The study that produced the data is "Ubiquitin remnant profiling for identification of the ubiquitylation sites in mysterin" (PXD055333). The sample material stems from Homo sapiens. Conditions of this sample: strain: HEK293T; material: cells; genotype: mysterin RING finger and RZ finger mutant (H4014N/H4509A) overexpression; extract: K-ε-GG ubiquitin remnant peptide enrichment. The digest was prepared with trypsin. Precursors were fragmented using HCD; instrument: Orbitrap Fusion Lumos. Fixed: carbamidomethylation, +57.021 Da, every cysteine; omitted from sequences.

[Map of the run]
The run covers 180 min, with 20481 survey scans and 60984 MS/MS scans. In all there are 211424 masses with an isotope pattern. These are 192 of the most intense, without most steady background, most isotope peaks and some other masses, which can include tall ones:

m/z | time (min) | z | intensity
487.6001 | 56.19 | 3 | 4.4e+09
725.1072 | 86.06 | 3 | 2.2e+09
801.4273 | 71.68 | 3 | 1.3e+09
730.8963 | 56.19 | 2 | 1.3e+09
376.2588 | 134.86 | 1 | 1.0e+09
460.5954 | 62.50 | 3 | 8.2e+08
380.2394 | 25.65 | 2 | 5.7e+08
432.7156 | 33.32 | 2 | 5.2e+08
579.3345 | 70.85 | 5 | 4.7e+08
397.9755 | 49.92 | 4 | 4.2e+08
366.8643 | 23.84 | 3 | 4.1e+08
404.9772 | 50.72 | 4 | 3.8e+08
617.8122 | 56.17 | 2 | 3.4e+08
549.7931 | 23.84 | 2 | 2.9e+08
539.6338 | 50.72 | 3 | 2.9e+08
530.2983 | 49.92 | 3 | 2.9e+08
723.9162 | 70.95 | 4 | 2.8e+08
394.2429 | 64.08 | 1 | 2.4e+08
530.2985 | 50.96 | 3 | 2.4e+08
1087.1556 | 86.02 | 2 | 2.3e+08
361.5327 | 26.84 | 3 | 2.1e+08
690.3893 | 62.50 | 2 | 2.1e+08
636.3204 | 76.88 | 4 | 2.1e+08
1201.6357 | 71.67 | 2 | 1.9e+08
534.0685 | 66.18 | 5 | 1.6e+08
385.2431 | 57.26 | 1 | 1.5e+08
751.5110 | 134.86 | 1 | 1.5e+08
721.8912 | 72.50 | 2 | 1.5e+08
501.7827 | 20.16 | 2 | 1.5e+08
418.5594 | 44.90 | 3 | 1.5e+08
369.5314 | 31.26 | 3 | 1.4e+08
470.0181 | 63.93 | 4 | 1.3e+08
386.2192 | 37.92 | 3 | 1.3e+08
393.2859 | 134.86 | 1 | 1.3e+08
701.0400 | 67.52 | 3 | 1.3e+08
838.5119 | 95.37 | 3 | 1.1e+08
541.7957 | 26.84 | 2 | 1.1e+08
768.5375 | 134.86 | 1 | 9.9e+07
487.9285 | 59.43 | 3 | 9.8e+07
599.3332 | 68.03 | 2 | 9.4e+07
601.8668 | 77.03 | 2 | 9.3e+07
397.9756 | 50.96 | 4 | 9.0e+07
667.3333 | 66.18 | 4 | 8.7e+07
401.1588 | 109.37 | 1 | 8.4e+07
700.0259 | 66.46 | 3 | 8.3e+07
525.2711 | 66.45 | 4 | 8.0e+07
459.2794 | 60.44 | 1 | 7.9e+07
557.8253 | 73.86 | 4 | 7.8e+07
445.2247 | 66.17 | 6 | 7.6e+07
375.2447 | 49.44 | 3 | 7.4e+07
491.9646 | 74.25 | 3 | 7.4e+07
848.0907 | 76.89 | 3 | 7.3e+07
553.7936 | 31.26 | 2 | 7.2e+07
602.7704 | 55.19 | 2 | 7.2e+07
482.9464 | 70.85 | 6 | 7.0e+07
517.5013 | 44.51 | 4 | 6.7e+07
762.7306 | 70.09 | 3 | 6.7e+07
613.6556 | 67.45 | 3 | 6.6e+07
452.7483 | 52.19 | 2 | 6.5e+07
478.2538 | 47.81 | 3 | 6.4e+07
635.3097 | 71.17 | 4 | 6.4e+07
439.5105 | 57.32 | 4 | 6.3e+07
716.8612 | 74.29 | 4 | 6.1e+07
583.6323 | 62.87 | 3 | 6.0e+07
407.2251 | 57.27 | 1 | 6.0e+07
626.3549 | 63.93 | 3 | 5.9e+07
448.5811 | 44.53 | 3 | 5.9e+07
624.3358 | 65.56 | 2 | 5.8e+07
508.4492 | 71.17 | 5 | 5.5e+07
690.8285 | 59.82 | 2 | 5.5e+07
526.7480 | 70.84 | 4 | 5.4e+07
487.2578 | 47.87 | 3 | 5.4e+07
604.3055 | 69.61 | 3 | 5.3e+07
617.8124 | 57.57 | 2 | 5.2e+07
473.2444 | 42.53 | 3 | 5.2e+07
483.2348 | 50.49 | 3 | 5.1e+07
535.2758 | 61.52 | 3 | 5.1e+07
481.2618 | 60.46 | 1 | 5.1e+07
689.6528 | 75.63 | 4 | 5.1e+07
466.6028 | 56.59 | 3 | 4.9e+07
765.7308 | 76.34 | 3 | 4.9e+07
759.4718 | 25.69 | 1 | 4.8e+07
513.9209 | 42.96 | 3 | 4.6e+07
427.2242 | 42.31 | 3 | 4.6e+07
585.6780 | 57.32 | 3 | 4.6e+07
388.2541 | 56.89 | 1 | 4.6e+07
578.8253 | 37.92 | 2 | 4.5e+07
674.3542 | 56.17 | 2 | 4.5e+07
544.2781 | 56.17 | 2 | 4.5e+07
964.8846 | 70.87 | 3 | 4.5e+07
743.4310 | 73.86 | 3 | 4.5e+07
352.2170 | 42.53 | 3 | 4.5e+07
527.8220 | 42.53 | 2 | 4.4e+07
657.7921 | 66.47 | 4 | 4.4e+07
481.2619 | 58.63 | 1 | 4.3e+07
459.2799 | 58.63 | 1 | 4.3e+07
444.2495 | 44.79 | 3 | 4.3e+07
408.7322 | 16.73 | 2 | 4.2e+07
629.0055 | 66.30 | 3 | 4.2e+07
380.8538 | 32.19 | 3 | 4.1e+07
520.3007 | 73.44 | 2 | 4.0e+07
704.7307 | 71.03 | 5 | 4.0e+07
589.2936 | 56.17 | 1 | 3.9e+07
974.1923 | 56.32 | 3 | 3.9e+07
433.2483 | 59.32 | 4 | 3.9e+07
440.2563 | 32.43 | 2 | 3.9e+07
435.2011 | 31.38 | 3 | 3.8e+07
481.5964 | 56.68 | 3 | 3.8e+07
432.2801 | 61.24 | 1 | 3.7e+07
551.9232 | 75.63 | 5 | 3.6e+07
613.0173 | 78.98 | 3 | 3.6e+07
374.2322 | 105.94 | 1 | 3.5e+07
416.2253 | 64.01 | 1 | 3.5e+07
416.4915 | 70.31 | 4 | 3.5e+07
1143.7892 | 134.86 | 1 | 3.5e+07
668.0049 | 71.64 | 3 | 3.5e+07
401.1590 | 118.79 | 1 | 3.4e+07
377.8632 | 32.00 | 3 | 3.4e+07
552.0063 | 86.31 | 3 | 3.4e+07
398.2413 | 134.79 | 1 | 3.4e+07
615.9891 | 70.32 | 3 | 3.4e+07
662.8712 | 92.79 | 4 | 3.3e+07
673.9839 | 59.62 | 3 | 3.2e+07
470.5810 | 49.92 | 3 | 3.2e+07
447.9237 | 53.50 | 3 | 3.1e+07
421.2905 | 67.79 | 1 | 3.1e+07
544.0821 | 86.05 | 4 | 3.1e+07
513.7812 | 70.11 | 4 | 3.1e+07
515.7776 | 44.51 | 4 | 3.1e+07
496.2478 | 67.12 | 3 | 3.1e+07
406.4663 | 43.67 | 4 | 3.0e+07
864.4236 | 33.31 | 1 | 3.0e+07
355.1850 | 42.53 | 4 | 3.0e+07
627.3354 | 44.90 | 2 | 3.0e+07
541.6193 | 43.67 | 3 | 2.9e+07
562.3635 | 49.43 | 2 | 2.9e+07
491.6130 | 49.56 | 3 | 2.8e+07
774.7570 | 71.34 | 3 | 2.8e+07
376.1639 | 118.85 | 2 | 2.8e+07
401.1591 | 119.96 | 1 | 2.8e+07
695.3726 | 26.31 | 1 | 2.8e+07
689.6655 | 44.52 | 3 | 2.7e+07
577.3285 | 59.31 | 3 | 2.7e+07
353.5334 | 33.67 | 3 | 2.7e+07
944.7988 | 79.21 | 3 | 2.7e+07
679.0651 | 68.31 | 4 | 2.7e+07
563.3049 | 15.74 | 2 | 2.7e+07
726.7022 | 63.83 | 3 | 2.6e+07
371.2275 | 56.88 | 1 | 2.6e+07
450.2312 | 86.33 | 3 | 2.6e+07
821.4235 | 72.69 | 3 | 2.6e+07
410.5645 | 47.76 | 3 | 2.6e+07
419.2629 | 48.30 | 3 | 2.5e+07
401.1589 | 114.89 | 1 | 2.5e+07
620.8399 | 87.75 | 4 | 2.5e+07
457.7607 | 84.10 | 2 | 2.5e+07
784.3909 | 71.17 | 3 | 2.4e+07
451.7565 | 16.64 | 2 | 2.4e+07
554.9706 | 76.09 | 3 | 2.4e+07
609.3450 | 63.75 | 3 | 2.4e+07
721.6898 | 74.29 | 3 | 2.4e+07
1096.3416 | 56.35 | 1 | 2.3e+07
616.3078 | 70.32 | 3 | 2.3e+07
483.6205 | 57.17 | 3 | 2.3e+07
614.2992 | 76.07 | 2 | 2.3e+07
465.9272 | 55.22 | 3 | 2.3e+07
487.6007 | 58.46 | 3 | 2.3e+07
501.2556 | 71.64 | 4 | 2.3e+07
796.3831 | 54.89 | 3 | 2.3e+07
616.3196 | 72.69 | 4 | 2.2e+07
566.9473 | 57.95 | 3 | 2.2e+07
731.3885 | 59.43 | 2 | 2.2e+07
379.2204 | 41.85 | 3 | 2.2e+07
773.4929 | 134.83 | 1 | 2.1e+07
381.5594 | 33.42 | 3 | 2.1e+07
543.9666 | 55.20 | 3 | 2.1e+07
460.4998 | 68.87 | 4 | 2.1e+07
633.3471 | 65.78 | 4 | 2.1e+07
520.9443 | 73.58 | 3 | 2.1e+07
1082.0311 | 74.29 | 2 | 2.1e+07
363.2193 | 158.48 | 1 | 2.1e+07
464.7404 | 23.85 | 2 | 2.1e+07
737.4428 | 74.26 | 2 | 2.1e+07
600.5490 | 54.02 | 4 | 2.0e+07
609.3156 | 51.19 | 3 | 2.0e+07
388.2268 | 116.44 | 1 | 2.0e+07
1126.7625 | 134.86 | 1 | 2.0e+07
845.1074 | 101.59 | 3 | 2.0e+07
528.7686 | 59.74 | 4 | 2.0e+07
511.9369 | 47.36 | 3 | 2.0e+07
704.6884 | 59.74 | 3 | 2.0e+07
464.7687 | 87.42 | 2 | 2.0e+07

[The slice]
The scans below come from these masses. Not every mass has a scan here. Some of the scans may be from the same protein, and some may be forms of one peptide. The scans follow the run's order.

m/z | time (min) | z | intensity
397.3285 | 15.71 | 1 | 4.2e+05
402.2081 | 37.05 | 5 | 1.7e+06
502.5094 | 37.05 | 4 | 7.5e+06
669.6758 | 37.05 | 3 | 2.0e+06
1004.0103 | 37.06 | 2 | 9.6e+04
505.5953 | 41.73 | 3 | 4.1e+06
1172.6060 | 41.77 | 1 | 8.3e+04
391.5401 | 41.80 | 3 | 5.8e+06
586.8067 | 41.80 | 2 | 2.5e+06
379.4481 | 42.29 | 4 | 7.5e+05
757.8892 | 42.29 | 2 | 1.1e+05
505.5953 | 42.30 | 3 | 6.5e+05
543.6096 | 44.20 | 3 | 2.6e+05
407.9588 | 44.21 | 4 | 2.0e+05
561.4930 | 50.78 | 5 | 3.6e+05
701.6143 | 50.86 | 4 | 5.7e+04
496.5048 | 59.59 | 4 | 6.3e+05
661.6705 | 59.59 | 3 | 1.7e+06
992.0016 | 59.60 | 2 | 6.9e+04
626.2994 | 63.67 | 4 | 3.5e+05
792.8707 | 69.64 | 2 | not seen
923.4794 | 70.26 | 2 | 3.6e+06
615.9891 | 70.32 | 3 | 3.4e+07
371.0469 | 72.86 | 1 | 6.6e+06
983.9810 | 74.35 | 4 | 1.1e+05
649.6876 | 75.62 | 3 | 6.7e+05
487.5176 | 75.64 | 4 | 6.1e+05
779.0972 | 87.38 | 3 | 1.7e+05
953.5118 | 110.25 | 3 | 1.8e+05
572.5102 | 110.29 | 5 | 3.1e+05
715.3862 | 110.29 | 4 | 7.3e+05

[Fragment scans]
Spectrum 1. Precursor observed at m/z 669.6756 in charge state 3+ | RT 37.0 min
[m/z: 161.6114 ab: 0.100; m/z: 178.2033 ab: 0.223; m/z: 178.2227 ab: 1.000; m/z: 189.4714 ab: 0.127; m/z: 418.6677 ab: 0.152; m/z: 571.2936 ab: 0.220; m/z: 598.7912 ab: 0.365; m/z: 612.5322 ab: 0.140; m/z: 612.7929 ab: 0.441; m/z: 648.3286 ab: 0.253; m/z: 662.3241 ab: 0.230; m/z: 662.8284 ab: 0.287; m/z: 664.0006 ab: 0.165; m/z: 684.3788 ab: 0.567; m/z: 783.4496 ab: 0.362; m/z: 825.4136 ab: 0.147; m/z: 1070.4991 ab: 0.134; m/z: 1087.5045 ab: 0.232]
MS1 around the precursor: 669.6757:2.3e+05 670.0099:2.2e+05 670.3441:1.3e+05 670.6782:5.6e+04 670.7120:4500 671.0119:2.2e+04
Assignments: y5+ 571.2936, y6+ +L 684.3788, y7+ +V 783.4496, y15++ 825.4136, b9+ 1087.5045, b10++ +H 612.7929, b11++ +V 662.3241, b9-NH3+ 1070.4991, precursor-NH3+++ 664.0006, b11++ M+1 662.8284
Peptide matches: {"DK[GG]ADRTQTGHVLGNPQR": "90%"}
From: E3 ubiquitin-protein ligase RNF213 (RNF213, Q63HN8)

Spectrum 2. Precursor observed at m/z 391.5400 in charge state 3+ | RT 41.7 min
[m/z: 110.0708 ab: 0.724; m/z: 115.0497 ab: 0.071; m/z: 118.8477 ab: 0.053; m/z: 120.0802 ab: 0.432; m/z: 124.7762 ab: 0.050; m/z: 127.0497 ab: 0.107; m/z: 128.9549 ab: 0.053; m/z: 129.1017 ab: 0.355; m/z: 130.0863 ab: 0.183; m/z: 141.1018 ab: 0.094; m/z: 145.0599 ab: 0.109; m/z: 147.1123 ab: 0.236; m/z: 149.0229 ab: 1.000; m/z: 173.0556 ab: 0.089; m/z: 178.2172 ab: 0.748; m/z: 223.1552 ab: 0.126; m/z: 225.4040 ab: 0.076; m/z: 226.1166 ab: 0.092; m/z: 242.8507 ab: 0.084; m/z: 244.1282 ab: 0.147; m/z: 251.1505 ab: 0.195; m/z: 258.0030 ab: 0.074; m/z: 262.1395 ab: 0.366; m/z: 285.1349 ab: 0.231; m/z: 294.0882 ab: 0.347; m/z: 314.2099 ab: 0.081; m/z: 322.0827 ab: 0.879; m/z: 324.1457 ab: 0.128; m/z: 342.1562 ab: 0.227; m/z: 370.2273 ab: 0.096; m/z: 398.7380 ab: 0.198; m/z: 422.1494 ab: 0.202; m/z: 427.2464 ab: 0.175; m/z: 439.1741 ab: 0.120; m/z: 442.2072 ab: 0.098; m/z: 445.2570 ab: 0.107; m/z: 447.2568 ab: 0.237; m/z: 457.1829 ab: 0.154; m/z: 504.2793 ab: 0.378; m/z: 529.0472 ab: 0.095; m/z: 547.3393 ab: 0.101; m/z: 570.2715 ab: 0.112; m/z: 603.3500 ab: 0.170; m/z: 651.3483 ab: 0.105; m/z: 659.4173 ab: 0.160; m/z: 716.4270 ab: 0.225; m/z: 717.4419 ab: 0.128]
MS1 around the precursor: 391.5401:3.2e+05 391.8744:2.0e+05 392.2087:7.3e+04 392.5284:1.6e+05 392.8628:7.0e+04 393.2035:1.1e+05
Assignments: y1+ +K 147.1123, y2+ +D 262.1395, y3+ +K[GG] 504.2793, y4+ +V 603.3500, y5+ +L 716.4270, y6++ +H 427.2464, b2+ +DG 173.0556, b4+ +FH 457.1829, b5+ +L 570.2715, y1-H2O+ 129.1017, y1-NH3+ 130.0863, y2-H2O+ 244.1282, b4-H2O+ 439.1741, a2+ 145.0599, internal-GFH 342.1562, imm. H 110.0708, imm. F 120.0802
Peptide matches: {"DGFHLVK[GG]DK": "99%"}
From: E3 ubiquitin-protein ligase RNF213 (RNF213, Q63HN8)

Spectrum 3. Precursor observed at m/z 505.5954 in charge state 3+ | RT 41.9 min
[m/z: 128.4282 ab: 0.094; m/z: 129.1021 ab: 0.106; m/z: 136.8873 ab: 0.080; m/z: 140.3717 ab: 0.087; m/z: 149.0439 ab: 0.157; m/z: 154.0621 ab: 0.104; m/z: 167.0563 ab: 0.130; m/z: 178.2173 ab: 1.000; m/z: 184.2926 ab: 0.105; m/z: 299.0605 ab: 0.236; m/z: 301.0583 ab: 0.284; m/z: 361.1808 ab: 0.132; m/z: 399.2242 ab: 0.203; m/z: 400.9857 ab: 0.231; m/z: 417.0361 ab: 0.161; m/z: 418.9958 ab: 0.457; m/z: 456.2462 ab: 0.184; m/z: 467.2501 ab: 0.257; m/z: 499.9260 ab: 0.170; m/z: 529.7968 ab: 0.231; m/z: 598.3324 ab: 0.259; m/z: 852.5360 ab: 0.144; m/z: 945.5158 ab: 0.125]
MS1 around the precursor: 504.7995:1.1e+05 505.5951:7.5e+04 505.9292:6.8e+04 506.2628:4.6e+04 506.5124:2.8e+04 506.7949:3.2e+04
Assignments: y3+ +ADR 361.1808, y7+ 945.5158, y8++ +L 529.7968, y9++ +H 598.3324, y9+++ 399.2242, b7++ 456.2462, precursor-NH3+++ 499.9260
Peptide matches: {"DGFHLVK[GG]DKADR": "50%", "DGFHLVKDK[GG]ADR": "35%"}
From: E3 ubiquitin-protein ligase RNF213 (RNF213, Q63HN8)

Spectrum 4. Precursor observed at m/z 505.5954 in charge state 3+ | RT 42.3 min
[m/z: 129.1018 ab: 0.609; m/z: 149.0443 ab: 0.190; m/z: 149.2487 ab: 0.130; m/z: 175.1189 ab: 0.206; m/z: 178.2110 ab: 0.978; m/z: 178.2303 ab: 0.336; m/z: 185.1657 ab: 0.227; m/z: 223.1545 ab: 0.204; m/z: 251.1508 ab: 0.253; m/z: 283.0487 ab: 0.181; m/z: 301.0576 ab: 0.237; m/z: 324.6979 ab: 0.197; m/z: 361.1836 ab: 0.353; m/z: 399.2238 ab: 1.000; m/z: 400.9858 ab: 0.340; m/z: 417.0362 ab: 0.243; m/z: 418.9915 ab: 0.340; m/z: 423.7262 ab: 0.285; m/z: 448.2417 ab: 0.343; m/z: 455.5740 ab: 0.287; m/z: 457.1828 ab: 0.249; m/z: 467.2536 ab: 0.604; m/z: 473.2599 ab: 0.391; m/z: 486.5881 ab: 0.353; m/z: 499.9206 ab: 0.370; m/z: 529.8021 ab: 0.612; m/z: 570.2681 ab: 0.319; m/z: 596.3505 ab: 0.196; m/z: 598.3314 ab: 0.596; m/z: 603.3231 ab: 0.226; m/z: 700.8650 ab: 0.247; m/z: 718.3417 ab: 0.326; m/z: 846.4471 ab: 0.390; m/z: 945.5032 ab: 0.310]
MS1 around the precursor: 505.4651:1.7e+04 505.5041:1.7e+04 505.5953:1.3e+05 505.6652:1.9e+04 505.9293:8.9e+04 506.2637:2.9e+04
Against scan 2, this peptide measures about 342.17 Da heavier. Recurring here: that scan's b4+ and b5+. Shifted by that mass, divided by the ion's charge: scan 2's y3+ to 846.4471 (y6+ here), y4+ to 945.5032 (y7+ here), y6++ to 598.3314 (y9++ here).
Assignments: y1+ +R 175.1189, y3+ +AD 361.1836, y4+ +K[GG] 603.3231, y5+ +D 718.3417, y6+ +K 846.4471, y6++ 423.7262, y7+ +V 945.5032, y7++ 473.2599, y8++ +L 529.8021, y9++ +H 598.3314, y11+++ +GF 467.2536, b4+ 457.1828, b5+ +L 570.2681, b7++ +VK 399.2238, precursor-NH3+++ 499.9206, internal-HL-CO 223.1545, internal-HL 251.1508
Peptide matches: {"DGFHLVKDK[GG]ADR": "98%"}
From: E3 ubiquitin-protein ligase RNF213 (RNF213, Q63HN8)

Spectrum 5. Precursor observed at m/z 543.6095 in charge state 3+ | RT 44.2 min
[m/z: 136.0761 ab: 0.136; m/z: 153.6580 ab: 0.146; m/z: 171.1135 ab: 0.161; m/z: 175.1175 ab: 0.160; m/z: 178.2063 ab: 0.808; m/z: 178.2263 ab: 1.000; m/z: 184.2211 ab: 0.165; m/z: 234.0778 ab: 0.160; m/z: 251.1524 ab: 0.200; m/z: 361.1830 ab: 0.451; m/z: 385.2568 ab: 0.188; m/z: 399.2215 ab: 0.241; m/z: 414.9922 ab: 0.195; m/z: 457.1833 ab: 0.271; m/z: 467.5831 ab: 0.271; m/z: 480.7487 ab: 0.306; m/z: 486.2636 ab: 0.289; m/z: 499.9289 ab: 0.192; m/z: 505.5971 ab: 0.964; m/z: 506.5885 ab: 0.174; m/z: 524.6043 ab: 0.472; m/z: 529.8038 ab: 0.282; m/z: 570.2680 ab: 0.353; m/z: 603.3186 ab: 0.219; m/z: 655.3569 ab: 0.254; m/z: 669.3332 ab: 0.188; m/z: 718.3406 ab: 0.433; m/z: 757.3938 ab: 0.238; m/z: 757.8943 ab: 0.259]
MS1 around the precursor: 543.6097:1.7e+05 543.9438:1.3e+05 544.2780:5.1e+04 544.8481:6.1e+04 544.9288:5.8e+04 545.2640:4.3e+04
Relative to scan 4, this peptide measures about 114.04 Da heavier. Recurring here: that scan's b4+, b5+, y1+, y3+, y4+ and y5+. Moved by the same mass, divided by the ion's charge: scan 4's y6++ to 480.7487, y9++ to 655.3569.
Assignments: y1+ +R 175.1175, y3+ +AD 361.1830, y4+ +K[GG] 603.3186, y5+ +D 718.3406, y6++ +K[GG] 480.7487, y9++ +HLV 655.3569, y11++ +GF 757.3938, b4+ 457.1833, b5+ +L 570.2680, b6+ +V 669.3332, y11++ M+1 757.8943
Peptide matches: {"DGFHLVK[GG]DK[GG]ADR": "90%"}
From: E3 ubiquitin-protein ligase RNF213 (RNF213, Q63HN8)

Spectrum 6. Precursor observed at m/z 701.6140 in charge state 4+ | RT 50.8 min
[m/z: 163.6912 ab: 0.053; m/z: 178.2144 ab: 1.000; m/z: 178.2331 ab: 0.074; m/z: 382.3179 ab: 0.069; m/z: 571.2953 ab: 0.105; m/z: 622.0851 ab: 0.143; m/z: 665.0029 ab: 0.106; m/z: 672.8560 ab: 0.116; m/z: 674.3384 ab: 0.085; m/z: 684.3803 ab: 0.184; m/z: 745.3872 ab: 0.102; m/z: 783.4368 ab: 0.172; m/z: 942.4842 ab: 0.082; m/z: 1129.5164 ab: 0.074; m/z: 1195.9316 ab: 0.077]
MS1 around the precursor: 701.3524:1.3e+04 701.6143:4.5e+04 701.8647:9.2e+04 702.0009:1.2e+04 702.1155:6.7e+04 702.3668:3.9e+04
Assignments: y5+ 571.2953, y6+ +L 684.3803, y7+ +V 783.4368, y19+++ 745.3872, y23++++ 672.8560, b16++ 942.4842, b17+++ +H 674.3384
Peptide matches: {"DGFHLVK[GG]DKADRTQTGHVLGNPQR": "30%", "DGFHLVKDK[GG]ADRTQTGHVLGNPQR": "30%"}
From: E3 ubiquitin-protein ligase RNF213 (RNF213, Q63HN8), if the peptide is right

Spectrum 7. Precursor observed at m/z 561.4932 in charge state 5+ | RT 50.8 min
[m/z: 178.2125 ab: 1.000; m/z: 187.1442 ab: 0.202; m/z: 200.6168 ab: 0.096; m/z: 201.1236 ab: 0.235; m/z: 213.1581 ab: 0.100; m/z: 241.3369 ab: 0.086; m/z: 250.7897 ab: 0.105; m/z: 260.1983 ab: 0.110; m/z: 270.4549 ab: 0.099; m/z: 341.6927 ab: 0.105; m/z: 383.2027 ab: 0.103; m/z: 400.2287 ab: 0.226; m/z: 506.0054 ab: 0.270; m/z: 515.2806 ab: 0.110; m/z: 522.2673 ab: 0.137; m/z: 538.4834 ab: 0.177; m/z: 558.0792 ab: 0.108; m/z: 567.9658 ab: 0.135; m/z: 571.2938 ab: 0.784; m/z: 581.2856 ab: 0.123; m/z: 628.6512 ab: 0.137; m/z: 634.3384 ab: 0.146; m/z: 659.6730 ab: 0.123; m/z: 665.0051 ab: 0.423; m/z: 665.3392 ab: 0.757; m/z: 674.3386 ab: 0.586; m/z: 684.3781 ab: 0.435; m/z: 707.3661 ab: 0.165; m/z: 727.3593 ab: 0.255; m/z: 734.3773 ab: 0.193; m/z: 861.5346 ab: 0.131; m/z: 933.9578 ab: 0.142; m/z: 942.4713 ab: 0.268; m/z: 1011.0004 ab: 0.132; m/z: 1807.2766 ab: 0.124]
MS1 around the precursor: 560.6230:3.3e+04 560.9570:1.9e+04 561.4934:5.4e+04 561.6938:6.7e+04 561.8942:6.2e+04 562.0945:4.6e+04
Assignments: y3+ +PQR 400.2287, y3++ 200.6168, y5+ +GN 571.2938, y6+ +L 684.3781, y23^5 538.4834, b16++ 942.4713, b16+++ 628.6512, b17++ +H 1011.0004, b17+++ 674.3386, b18+++ +V 707.3661, y3-NH3+ 383.2027, b16-NH3++ 933.9578, precursor-NH3^5 558.0792
Peptide matches: {"DGFHLVKDK[GG]ADRTQTGHVLGNPQR": "30%", "DGFHLVK[GG]DKADRTQTGHVLGNPQR": "30%"}
From: E3 ubiquitin-protein ligase RNF213 (RNF213, Q63HN8), if the peptide is right

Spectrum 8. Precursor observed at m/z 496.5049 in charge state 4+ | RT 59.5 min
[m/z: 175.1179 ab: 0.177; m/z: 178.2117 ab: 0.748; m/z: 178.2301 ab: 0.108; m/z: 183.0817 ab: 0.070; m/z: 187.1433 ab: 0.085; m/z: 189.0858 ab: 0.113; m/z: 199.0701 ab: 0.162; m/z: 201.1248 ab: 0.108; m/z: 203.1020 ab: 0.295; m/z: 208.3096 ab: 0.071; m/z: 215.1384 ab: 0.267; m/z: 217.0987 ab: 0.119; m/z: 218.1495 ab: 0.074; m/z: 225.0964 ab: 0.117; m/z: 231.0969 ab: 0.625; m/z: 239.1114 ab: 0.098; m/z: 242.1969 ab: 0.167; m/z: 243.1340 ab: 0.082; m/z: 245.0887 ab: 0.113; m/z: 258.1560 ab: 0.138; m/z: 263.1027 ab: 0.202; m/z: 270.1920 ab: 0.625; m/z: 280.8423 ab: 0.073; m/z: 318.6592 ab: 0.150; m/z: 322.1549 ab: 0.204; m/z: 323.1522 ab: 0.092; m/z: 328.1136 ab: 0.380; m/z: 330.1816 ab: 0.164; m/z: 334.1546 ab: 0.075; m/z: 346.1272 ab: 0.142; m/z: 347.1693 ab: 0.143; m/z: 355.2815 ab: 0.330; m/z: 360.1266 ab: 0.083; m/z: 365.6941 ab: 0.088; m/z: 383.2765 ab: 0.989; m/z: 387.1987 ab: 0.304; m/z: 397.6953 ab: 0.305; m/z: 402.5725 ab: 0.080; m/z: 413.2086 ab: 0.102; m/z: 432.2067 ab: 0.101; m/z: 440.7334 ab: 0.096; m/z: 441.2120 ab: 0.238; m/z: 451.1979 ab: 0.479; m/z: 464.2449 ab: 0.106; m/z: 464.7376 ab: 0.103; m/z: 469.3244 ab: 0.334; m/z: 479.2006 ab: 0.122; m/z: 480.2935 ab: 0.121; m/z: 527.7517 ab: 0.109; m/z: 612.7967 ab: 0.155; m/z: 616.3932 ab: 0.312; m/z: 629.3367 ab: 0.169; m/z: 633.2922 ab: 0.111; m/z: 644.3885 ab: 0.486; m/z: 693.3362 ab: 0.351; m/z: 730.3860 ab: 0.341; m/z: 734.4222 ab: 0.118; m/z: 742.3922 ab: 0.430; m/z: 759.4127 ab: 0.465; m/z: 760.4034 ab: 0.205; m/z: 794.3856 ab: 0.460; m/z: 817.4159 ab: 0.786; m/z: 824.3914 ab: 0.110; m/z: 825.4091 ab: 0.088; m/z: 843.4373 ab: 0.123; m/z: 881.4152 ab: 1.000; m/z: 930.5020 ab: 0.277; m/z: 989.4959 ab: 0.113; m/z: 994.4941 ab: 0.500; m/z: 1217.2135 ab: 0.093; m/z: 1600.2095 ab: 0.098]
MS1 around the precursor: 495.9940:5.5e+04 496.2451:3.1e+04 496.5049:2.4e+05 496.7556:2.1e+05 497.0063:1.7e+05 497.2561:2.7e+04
Assignments: y1+ +R 175.1179, y2+ +M[Oxidation] 322.1549, y3+ +E 451.1979, y4+ +K[GG] 693.3362, y4++ 347.1693, y5+ +T 794.3856, y5++ 397.6953, y6+ +S 881.4152, y6++ 441.2120, y7+ +L 994.4941, y9++ +TE 612.7967, b2+ +RL 270.1920, b3+ +L 383.2765, b5+ +NF 644.3885, b6+ +D 759.4127, b8+ +TE 989.4959, y2-CH4SO+ 258.1560, y3-CH4SO+ 387.1987, y3-H2O++ 217.0987, y4-CH4SO+ 629.3367, y5-CH4SO+ 730.3860, y5-CH4SO++ 365.6941, y6-CH4SO+ 817.4159, y6-H2O++ 432.2067, y7-CH4SO+ 930.5020, b4-NH3+ 480.2935, b6-NH3+ 742.3922, b7-NH3+ 843.4373, a2+ 242.1969, a3+ 355.2815, a5+ 616.3932, internal-ST 189.0858, internal-LS 201.1248, internal-TE-CO 203.1020, internal-EL-CO 215.1384, internal-TE 231.0969, internal-EL 243.1340, internal-FD 263.1027, internal-DTE-H2O 328.1136, internal-DTE 346.1272
Peptide matches: {"RLLNFDTELSTK[GG]EM[Oxidation]R": "99%"}
From: E3 ubiquitin-protein ligase RNF213 (RNF213, Q63HN8)

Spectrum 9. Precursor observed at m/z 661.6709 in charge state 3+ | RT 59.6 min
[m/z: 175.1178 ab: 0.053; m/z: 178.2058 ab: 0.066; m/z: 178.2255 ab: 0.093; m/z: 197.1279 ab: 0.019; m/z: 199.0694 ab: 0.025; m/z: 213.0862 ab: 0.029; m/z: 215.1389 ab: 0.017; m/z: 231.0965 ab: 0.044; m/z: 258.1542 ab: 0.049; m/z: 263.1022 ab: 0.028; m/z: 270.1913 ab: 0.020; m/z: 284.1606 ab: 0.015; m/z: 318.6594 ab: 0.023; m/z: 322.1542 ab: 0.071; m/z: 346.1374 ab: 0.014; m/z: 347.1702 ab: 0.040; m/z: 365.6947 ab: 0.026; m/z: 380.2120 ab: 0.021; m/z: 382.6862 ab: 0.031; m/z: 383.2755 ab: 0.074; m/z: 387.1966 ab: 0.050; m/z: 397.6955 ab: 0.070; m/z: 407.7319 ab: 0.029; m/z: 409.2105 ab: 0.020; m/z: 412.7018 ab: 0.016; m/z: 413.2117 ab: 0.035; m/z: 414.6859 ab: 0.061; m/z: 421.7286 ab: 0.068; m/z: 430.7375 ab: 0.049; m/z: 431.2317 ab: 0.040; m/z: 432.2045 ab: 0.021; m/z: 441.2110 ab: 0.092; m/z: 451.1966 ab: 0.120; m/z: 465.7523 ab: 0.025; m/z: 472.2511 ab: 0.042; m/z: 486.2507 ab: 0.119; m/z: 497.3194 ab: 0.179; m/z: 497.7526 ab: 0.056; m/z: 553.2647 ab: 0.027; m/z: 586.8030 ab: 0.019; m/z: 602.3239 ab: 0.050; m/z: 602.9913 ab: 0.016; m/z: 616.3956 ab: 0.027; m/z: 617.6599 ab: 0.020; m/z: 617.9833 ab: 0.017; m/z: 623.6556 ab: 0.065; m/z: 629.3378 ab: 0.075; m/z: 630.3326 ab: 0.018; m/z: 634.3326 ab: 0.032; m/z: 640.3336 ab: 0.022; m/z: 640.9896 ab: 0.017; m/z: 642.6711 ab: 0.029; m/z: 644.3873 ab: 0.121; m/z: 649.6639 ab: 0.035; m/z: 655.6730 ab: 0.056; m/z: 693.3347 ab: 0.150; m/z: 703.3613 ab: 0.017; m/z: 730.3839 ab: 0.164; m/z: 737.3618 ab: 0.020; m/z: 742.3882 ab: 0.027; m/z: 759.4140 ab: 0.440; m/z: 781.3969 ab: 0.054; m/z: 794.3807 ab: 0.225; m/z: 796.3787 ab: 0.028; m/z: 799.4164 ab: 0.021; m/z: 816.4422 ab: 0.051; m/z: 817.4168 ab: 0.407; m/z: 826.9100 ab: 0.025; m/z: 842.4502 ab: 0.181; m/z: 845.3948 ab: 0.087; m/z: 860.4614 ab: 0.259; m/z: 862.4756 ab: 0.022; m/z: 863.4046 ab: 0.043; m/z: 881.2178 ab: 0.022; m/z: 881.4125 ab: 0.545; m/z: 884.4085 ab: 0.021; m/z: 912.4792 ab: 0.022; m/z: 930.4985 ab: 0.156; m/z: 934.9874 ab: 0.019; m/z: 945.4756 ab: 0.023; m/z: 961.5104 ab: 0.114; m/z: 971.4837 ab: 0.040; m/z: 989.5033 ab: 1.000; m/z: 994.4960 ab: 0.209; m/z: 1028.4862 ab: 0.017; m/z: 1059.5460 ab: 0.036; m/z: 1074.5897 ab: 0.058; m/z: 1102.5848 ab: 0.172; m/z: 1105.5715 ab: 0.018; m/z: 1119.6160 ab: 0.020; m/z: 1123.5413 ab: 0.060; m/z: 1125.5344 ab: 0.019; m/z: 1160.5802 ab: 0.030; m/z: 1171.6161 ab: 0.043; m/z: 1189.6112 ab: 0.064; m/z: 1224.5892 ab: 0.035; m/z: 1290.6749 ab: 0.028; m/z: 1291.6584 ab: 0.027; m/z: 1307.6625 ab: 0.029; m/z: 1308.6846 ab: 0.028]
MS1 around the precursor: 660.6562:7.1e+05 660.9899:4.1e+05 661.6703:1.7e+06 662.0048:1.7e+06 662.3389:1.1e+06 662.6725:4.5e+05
Same neutral mass as scan 8, in a different charge state and at about the same time. The peaks in common include that scan's y3+, y4+, y4++, y5+, y5++, y6+, y6++ and y7+.
Assignments: y1+ +R 175.1178, y2+ +M[Oxidation] 322.1542, y3+ +E 451.1966, y4+ +K[GG] 693.3347, y4++ 347.1702, y5+ +T 794.3807, y5++ 397.6955, y6+ +S 881.4125, y6++ 441.2110, y7+ +L 994.4960, y7++ 497.7526, y8+ +E 1123.5413, y9+ +T 1224.5892, b2+ +RL 270.1913, b3+ +L 383.2755, b4+ +N 497.3194, b5+ +F 644.3873, b6+ +D 759.4140, b6++ 380.2120, b7+ +T 860.4614, b7++ 430.7375, b8+ +E 989.5033, b9+ +L 1102.5848, b10+ +S 1189.6112, b11+ +T 1290.6749, y2-CH4SO+ 258.1542, y3-CH4SO+ 387.1966, y4-CH4SO+ 629.3378, y5-CH4SO+ 730.3839, y5-CH4SO++ 365.6947, y6-CH4SO+ 817.4168, y6-H2O+ 863.4046, y6-CH4SO++ 409.2105, y6-H2O++ 432.2045, y7-CH4SO+ 930.4985, y7-CH4SO++ 465.7523, y8-CH4SO+ 1059.5460, y8-H2O++ 553.2647, b6-NH3+ 742.3882, b7-H2O+ 842.4502, b7-H2O++ 421.7286, b8-H2O++ 486.2507, b10-H2O+ 1171.6161, b10-NH3++ 586.8030, a5+ 616.3956, a8+ 961.5104, a9+ 1074.5897, precursor-CH4SO+++ 640.3336, internal-TE-H2O 213.0862, internal-TE 231.0965, internal-FD 263.1022
Peptide matches: {"RLLNFDTELSTK[GG]EM[Oxidation]R": "99%"}
From: E3 ubiquitin-protein ligase RNF213 (RNF213, Q63HN8)

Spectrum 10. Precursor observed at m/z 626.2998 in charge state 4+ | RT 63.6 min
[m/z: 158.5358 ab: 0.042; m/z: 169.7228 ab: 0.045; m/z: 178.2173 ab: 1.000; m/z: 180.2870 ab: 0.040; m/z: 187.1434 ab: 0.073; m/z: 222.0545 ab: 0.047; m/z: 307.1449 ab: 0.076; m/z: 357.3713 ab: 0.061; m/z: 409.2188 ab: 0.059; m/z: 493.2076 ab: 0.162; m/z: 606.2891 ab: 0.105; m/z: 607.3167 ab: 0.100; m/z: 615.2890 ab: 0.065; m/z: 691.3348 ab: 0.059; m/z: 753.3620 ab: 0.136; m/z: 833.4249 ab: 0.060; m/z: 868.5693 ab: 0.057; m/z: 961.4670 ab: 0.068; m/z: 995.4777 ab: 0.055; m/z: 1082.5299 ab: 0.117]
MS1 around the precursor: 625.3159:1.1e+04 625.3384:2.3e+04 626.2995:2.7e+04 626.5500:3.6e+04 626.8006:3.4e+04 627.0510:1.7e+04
Assignments: y2+ +CK 307.1449, y4+ +GE 493.2076, y5+ +I 606.2891, y6+ +F 753.3620, y8+ +SK[GG] 1082.5299, y11++ +EAV 691.3348, b4+ 409.2188, b6+ +PT 607.3167, b8+ +PE 833.4249, b9+ +Q 961.4670
Peptide matches: {"ASLHPTPEQCEAVSK[GG]FIGECK": "99%"}
From: E3 ubiquitin-protein ligase RNF213 (RNF213, Q63HN8)

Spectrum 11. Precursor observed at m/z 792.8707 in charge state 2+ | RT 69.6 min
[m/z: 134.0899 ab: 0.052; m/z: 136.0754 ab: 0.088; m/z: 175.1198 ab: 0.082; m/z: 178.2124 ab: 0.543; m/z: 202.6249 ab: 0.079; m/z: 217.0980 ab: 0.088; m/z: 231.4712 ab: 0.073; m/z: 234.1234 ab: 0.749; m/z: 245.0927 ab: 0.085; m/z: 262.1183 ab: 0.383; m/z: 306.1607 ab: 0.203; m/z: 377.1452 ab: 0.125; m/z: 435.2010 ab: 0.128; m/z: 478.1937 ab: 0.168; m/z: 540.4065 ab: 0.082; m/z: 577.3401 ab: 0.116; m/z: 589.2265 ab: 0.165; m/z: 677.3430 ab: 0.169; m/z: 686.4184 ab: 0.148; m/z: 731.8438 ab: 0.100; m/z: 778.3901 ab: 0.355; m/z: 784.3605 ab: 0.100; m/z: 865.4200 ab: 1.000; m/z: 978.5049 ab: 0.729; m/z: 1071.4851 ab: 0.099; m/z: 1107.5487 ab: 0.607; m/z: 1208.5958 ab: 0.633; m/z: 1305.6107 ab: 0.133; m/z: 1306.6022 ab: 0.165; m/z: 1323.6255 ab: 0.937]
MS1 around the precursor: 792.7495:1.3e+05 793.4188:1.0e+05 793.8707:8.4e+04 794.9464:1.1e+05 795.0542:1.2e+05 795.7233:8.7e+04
Assignments: y1+ +R 175.1198, y2+ +M 306.1607, y3+ +E 435.2010, y4+ +K[GG] 677.3430, y5+ +T 778.3901, y6+ +S 865.4200, y7+ +L 978.5049, y8+ +E 1107.5487, y9+ +T 1208.5958, y10+ +D 1323.6255, b2+ +NF 262.1183, b3+ +D 377.1452, b4+ +T 478.1937, y10-H2O+ 1305.6107, y10-NH3+ 1306.6022, b2-NH3+ 245.0927, b5-H2O+ 589.2265, a2+ 234.1234, precursor-NH3++ 784.3605
Peptide matches: {"NFDTELSTK[GG]EMR": "99%"}
From: E3 ubiquitin-protein ligase RNF213 (RNF213, Q63HN8)

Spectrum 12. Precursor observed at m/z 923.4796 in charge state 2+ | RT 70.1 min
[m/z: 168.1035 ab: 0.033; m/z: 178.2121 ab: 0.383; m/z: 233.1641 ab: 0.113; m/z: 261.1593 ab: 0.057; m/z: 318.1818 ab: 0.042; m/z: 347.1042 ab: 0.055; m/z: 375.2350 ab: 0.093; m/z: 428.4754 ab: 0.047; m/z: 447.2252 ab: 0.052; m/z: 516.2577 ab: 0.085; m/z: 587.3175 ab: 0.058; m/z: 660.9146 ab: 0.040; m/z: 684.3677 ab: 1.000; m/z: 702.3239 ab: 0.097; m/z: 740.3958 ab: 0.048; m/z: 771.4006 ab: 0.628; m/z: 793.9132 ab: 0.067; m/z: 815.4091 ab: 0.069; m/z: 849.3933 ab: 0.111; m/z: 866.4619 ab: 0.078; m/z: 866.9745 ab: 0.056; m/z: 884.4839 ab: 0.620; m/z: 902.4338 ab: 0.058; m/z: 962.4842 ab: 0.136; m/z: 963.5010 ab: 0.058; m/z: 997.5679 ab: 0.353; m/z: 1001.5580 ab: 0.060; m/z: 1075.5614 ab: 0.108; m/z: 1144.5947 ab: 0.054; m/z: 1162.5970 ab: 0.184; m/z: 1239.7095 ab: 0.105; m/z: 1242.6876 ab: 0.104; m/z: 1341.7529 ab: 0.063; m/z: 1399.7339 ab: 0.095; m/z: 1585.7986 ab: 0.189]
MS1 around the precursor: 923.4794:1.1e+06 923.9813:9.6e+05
Assignments: y3+ +ISR 375.2350, y5+ +PD 587.3175, y6+ +P 684.3677, y7+ +S 771.4006, y8+ +L 884.4839, y9+ +I 997.5679, y10+ +K[GG] 1239.7095, y11+ +C 1399.7339, y13+ +GE 1585.7986, b2+ +FI 261.1593, b3+ +G 318.1818, b4+ +E 447.2252, b6+ +CK[GG] 849.3933, b7+ +I 962.4842, b8+ +L 1075.5614, b9+ +S 1162.5970, b9-H2O+ 1144.5947, a2+ 233.1641, internal-GEC 347.1042, internal-CK[GG]I 516.2577
Peptide matches: {"FIGECK[GG]ILSPPDISR": "99%"}
From: E3 ubiquitin-protein ligase RNF213 (RNF213, Q63HN8)

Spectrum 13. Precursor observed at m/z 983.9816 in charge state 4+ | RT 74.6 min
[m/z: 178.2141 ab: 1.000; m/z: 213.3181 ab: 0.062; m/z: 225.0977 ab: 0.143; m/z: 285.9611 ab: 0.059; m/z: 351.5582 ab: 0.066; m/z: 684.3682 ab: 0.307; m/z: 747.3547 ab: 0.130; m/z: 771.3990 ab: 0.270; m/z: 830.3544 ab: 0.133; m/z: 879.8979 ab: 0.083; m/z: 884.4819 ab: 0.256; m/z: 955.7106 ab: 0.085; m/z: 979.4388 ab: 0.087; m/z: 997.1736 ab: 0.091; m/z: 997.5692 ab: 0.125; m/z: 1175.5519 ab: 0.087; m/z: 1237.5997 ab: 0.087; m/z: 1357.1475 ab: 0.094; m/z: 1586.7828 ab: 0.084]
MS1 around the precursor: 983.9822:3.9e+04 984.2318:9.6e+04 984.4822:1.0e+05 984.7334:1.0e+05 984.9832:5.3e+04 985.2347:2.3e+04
Assignments: y6+ 684.3682, y7+ +S 771.3990, y8+ +L 884.4819, y9+ +I 997.5692, b2+ +SH 225.0977, b7+ 747.3547, b15++ 830.3544, b16++ +V 879.8979, b24+++ 979.4388
Peptide matches: {"SHNASLHPTPEQCEAVSK[GG]FIGECK[GG]ILSPPDISR": "35%"}
From: E3 ubiquitin-protein ligase RNF213 (RNF213, Q63HN8), if the peptide is right

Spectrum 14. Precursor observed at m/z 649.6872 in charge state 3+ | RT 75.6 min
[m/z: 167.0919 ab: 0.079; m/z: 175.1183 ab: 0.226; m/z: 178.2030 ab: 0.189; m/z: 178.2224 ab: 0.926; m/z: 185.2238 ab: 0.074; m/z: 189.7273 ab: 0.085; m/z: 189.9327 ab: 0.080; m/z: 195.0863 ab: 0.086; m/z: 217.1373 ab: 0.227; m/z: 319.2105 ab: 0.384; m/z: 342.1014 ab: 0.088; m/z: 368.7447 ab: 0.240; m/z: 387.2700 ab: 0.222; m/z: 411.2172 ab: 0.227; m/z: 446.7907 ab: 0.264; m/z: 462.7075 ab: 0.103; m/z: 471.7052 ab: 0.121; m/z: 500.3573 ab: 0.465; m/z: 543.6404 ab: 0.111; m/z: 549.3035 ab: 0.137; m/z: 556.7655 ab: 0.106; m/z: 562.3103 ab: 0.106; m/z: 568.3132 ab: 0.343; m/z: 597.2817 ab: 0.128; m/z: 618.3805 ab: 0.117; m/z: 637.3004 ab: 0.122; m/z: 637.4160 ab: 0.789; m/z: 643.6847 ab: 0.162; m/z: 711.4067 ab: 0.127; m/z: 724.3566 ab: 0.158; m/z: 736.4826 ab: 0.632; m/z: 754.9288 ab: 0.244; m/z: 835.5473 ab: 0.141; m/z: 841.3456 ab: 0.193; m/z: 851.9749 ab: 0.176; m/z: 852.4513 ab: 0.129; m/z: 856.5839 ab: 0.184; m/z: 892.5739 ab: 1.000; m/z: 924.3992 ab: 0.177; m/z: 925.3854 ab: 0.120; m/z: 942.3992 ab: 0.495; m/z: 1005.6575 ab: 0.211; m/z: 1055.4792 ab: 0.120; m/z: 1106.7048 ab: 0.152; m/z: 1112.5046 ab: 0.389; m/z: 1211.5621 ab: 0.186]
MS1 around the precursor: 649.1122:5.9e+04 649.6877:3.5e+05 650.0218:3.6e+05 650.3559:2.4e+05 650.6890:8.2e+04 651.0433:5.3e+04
Assignments: y1+ +R 175.1183, y3+ +VL 387.2700, y4+ +L 500.3573, y5+ +H 637.4160, y5++ 319.2105, y6+ +V 736.4826, y6++ 368.7447, y7+ +V 835.5473, y8+ +G 892.5739, y8++ 446.7907, y9+ +I 1005.6575, y10+ +T 1106.7048, y11++ +E 618.3805, y13++ +AD 711.4067, y14++ +S 754.9288, y15+++ +H 549.3035, y16++ +G 851.9749, y16+++ 568.3132, b6+ 597.2817, b8+ +DE 841.3456, b9+ +T 942.3992, b9++ 471.7052, b10+ +I 1055.4792, b11+ +G 1112.5046, b11++ 556.7655, b12+ +V 1211.5621, b14++ +VH 724.3566, b9-H2O+ 924.3992, a2+ 217.1373, precursor-H2O+++ 643.6847, internal-GH-CO 167.0919, internal-GH 195.0863
Peptide matches: {"MLGHSADETIGVVHLVLR": "99%"}
From: E3 ubiquitin-protein ligase RNF213 (RNF213, Q63HN8)

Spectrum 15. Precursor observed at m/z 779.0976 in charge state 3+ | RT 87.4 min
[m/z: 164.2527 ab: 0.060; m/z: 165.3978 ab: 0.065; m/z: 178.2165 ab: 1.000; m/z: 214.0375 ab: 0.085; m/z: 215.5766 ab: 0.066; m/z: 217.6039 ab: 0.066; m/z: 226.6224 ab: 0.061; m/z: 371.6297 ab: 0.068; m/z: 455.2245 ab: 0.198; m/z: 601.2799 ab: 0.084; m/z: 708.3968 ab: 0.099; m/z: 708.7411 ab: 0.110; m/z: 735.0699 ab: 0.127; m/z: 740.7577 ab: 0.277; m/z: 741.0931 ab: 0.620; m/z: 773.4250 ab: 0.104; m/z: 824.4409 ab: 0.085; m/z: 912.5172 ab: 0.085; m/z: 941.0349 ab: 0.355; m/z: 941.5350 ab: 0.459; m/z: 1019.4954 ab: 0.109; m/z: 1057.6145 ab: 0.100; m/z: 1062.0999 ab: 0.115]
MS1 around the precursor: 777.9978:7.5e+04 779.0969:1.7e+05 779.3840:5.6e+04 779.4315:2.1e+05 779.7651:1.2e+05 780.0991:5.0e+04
Assignments: y9+ 1057.6145, y15++ 912.5172, y16++ +G 941.0349, y17++ +K[GG] 1062.0999, y18+++ +P 740.7577, b3+ +DPK[GG] 455.2245, precursor-NH3+++ 773.4250, y18+++ M+1 741.0931, y16++ M+1 941.5350
Peptide matches: {"DPK[GG]GFLQQHILKDLEQLAK": "60%"}
From: E3 ubiquitin-protein ligase RNF213 (RNF213, Q63HN8), if the peptide is right

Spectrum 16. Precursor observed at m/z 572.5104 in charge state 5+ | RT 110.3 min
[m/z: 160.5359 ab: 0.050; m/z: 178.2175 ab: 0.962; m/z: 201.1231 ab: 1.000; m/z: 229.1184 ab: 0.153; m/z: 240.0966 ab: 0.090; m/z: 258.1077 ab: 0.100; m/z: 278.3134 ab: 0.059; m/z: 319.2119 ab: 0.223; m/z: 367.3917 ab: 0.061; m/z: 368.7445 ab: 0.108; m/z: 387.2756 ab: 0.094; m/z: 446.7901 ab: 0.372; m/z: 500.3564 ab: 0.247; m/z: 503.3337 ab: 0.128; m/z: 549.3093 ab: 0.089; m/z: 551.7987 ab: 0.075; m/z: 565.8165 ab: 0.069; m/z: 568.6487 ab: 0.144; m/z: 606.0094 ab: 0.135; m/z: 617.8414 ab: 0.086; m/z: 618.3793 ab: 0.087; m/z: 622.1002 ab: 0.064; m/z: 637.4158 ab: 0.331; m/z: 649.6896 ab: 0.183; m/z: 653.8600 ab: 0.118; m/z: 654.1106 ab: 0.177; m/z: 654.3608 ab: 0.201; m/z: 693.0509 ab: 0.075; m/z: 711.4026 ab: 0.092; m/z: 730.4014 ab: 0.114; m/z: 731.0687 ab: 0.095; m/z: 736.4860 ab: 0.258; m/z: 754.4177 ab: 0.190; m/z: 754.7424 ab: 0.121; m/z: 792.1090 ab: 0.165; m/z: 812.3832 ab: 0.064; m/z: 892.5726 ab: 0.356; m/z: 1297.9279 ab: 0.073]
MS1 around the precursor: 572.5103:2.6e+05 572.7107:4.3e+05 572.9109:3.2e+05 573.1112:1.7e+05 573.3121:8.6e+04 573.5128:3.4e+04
Relative to scan 14, the neutral mass is about 911.48 Da heavier. Shared peaks include scan 14's y5++, y6+, y6++, y8+, y8++, y11++, y13++ and y15+++.
Assignments: y3+ +VLR 387.2756, y4+ +L 500.3564, y5+ +H 637.4158, y5++ 319.2119, y6+ +V 736.4860, y6++ 368.7445, y8+ +GV 892.5726, y8++ 446.7901, y9++ +I 503.3337, y11++ +ET 618.3793, y13++ +AD 711.4026, y15+++ +HS 549.3093, y17+++ +LG 606.0094, y18+++ +M 649.6896, y19+++ +K[GG] 730.4014, b2+ +DL 229.1184, a2+ 201.1231, internal-EQ-H2O 240.0966, internal-EQ 258.1077
Peptide matches: {"DLEQLAK[GG]MLGHSADETIGVVHLVLR": "99%"}
From: E3 ubiquitin-protein ligase RNF213 (RNF213, Q63HN8)

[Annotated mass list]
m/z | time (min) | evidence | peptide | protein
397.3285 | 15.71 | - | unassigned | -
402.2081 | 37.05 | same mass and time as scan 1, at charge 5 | DK[GG]ADRTQTGHVLGNPQR | RNF213
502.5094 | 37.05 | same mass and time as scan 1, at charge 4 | DK[GG]ADRTQTGHVLGNPQR | RNF213
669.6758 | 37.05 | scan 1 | DK[GG]ADRTQTGHVLGNPQR | RNF213
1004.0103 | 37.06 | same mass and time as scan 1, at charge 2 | DK[GG]ADRTQTGHVLGNPQR | RNF213
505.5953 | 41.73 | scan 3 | DGFHLVK[GG]DKADR (site uncertain) | RNF213
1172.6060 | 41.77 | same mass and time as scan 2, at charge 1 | DGFHLVK[GG]DK | RNF213
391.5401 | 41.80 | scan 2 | DGFHLVK[GG]DK | RNF213
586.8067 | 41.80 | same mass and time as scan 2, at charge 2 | DGFHLVK[GG]DK | RNF213
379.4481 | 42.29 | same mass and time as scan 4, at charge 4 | DGFHLVKDK[GG]ADR | RNF213
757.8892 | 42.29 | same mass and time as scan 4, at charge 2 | DGFHLVKDK[GG]ADR | RNF213
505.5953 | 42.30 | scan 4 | DGFHLVKDK[GG]ADR | RNF213
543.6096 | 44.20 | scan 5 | DGFHLVK[GG]DK[GG]ADR | RNF213
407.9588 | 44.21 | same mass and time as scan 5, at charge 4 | DGFHLVK[GG]DK[GG]ADR | RNF213
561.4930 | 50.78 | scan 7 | DGFHLVKDK[GG]ADRTQTGHVLGNPQR (only a guess) | RNF213, if the peptide is right
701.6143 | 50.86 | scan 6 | DGFHLVK[GG]DKADRTQTGHVLGNPQR (only a guess) | RNF213, if the peptide is right
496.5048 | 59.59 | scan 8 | RLLNFDTELSTK[GG]EM[Oxidation]R | RNF213
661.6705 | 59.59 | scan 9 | RLLNFDTELSTK[GG]EM[Oxidation]R | RNF213
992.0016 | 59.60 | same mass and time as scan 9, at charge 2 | RLLNFDTELSTK[GG]EM[Oxidation]R | RNF213
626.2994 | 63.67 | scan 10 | ASLHPTPEQCEAVSK[GG]FIGECK | RNF213
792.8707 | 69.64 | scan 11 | NFDTELSTK[GG]EMR | RNF213
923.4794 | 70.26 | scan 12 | FIGECK[GG]ILSPPDISR | RNF213
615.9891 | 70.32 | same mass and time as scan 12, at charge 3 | FIGECK[GG]ILSPPDISR | RNF213
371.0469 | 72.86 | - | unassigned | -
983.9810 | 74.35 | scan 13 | SHNASLHPTPEQCEAVSK[GG]FIGECK[GG]ILSPPDISR (only a guess) | RNF213, if the peptide is right
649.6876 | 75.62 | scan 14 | MLGHSADETIGVVHLVLR | RNF213
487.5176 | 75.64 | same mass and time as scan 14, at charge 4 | MLGHSADETIGVVHLVLR | RNF213
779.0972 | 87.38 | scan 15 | DPK[GG]GFLQQHILKDLEQLAK (uncertain) | RNF213, if the peptide is right
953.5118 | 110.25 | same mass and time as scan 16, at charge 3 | DLEQLAK[GG]MLGHSADETIGVVHLVLR | RNF213
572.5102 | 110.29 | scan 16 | DLEQLAK[GG]MLGHSADETIGVVHLVLR | RNF213
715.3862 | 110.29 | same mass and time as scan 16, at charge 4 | DLEQLAK[GG]MLGHSADETIGVVHLVLR | RNF213

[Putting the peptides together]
- Scans 1, 2, 3, 4, 5, 8, 9, 10, 11, 12, 14 and 16: 9 peptides of E3 ubiquitin-protein ligase RNF213 (RNF213, Q63HN8). These scans cover residues 4388-4417, 4541-4564, 4623-4647 and 4660-4674 of its 5207 residues. Scans 6, 7, 13 and 15 may belong here too.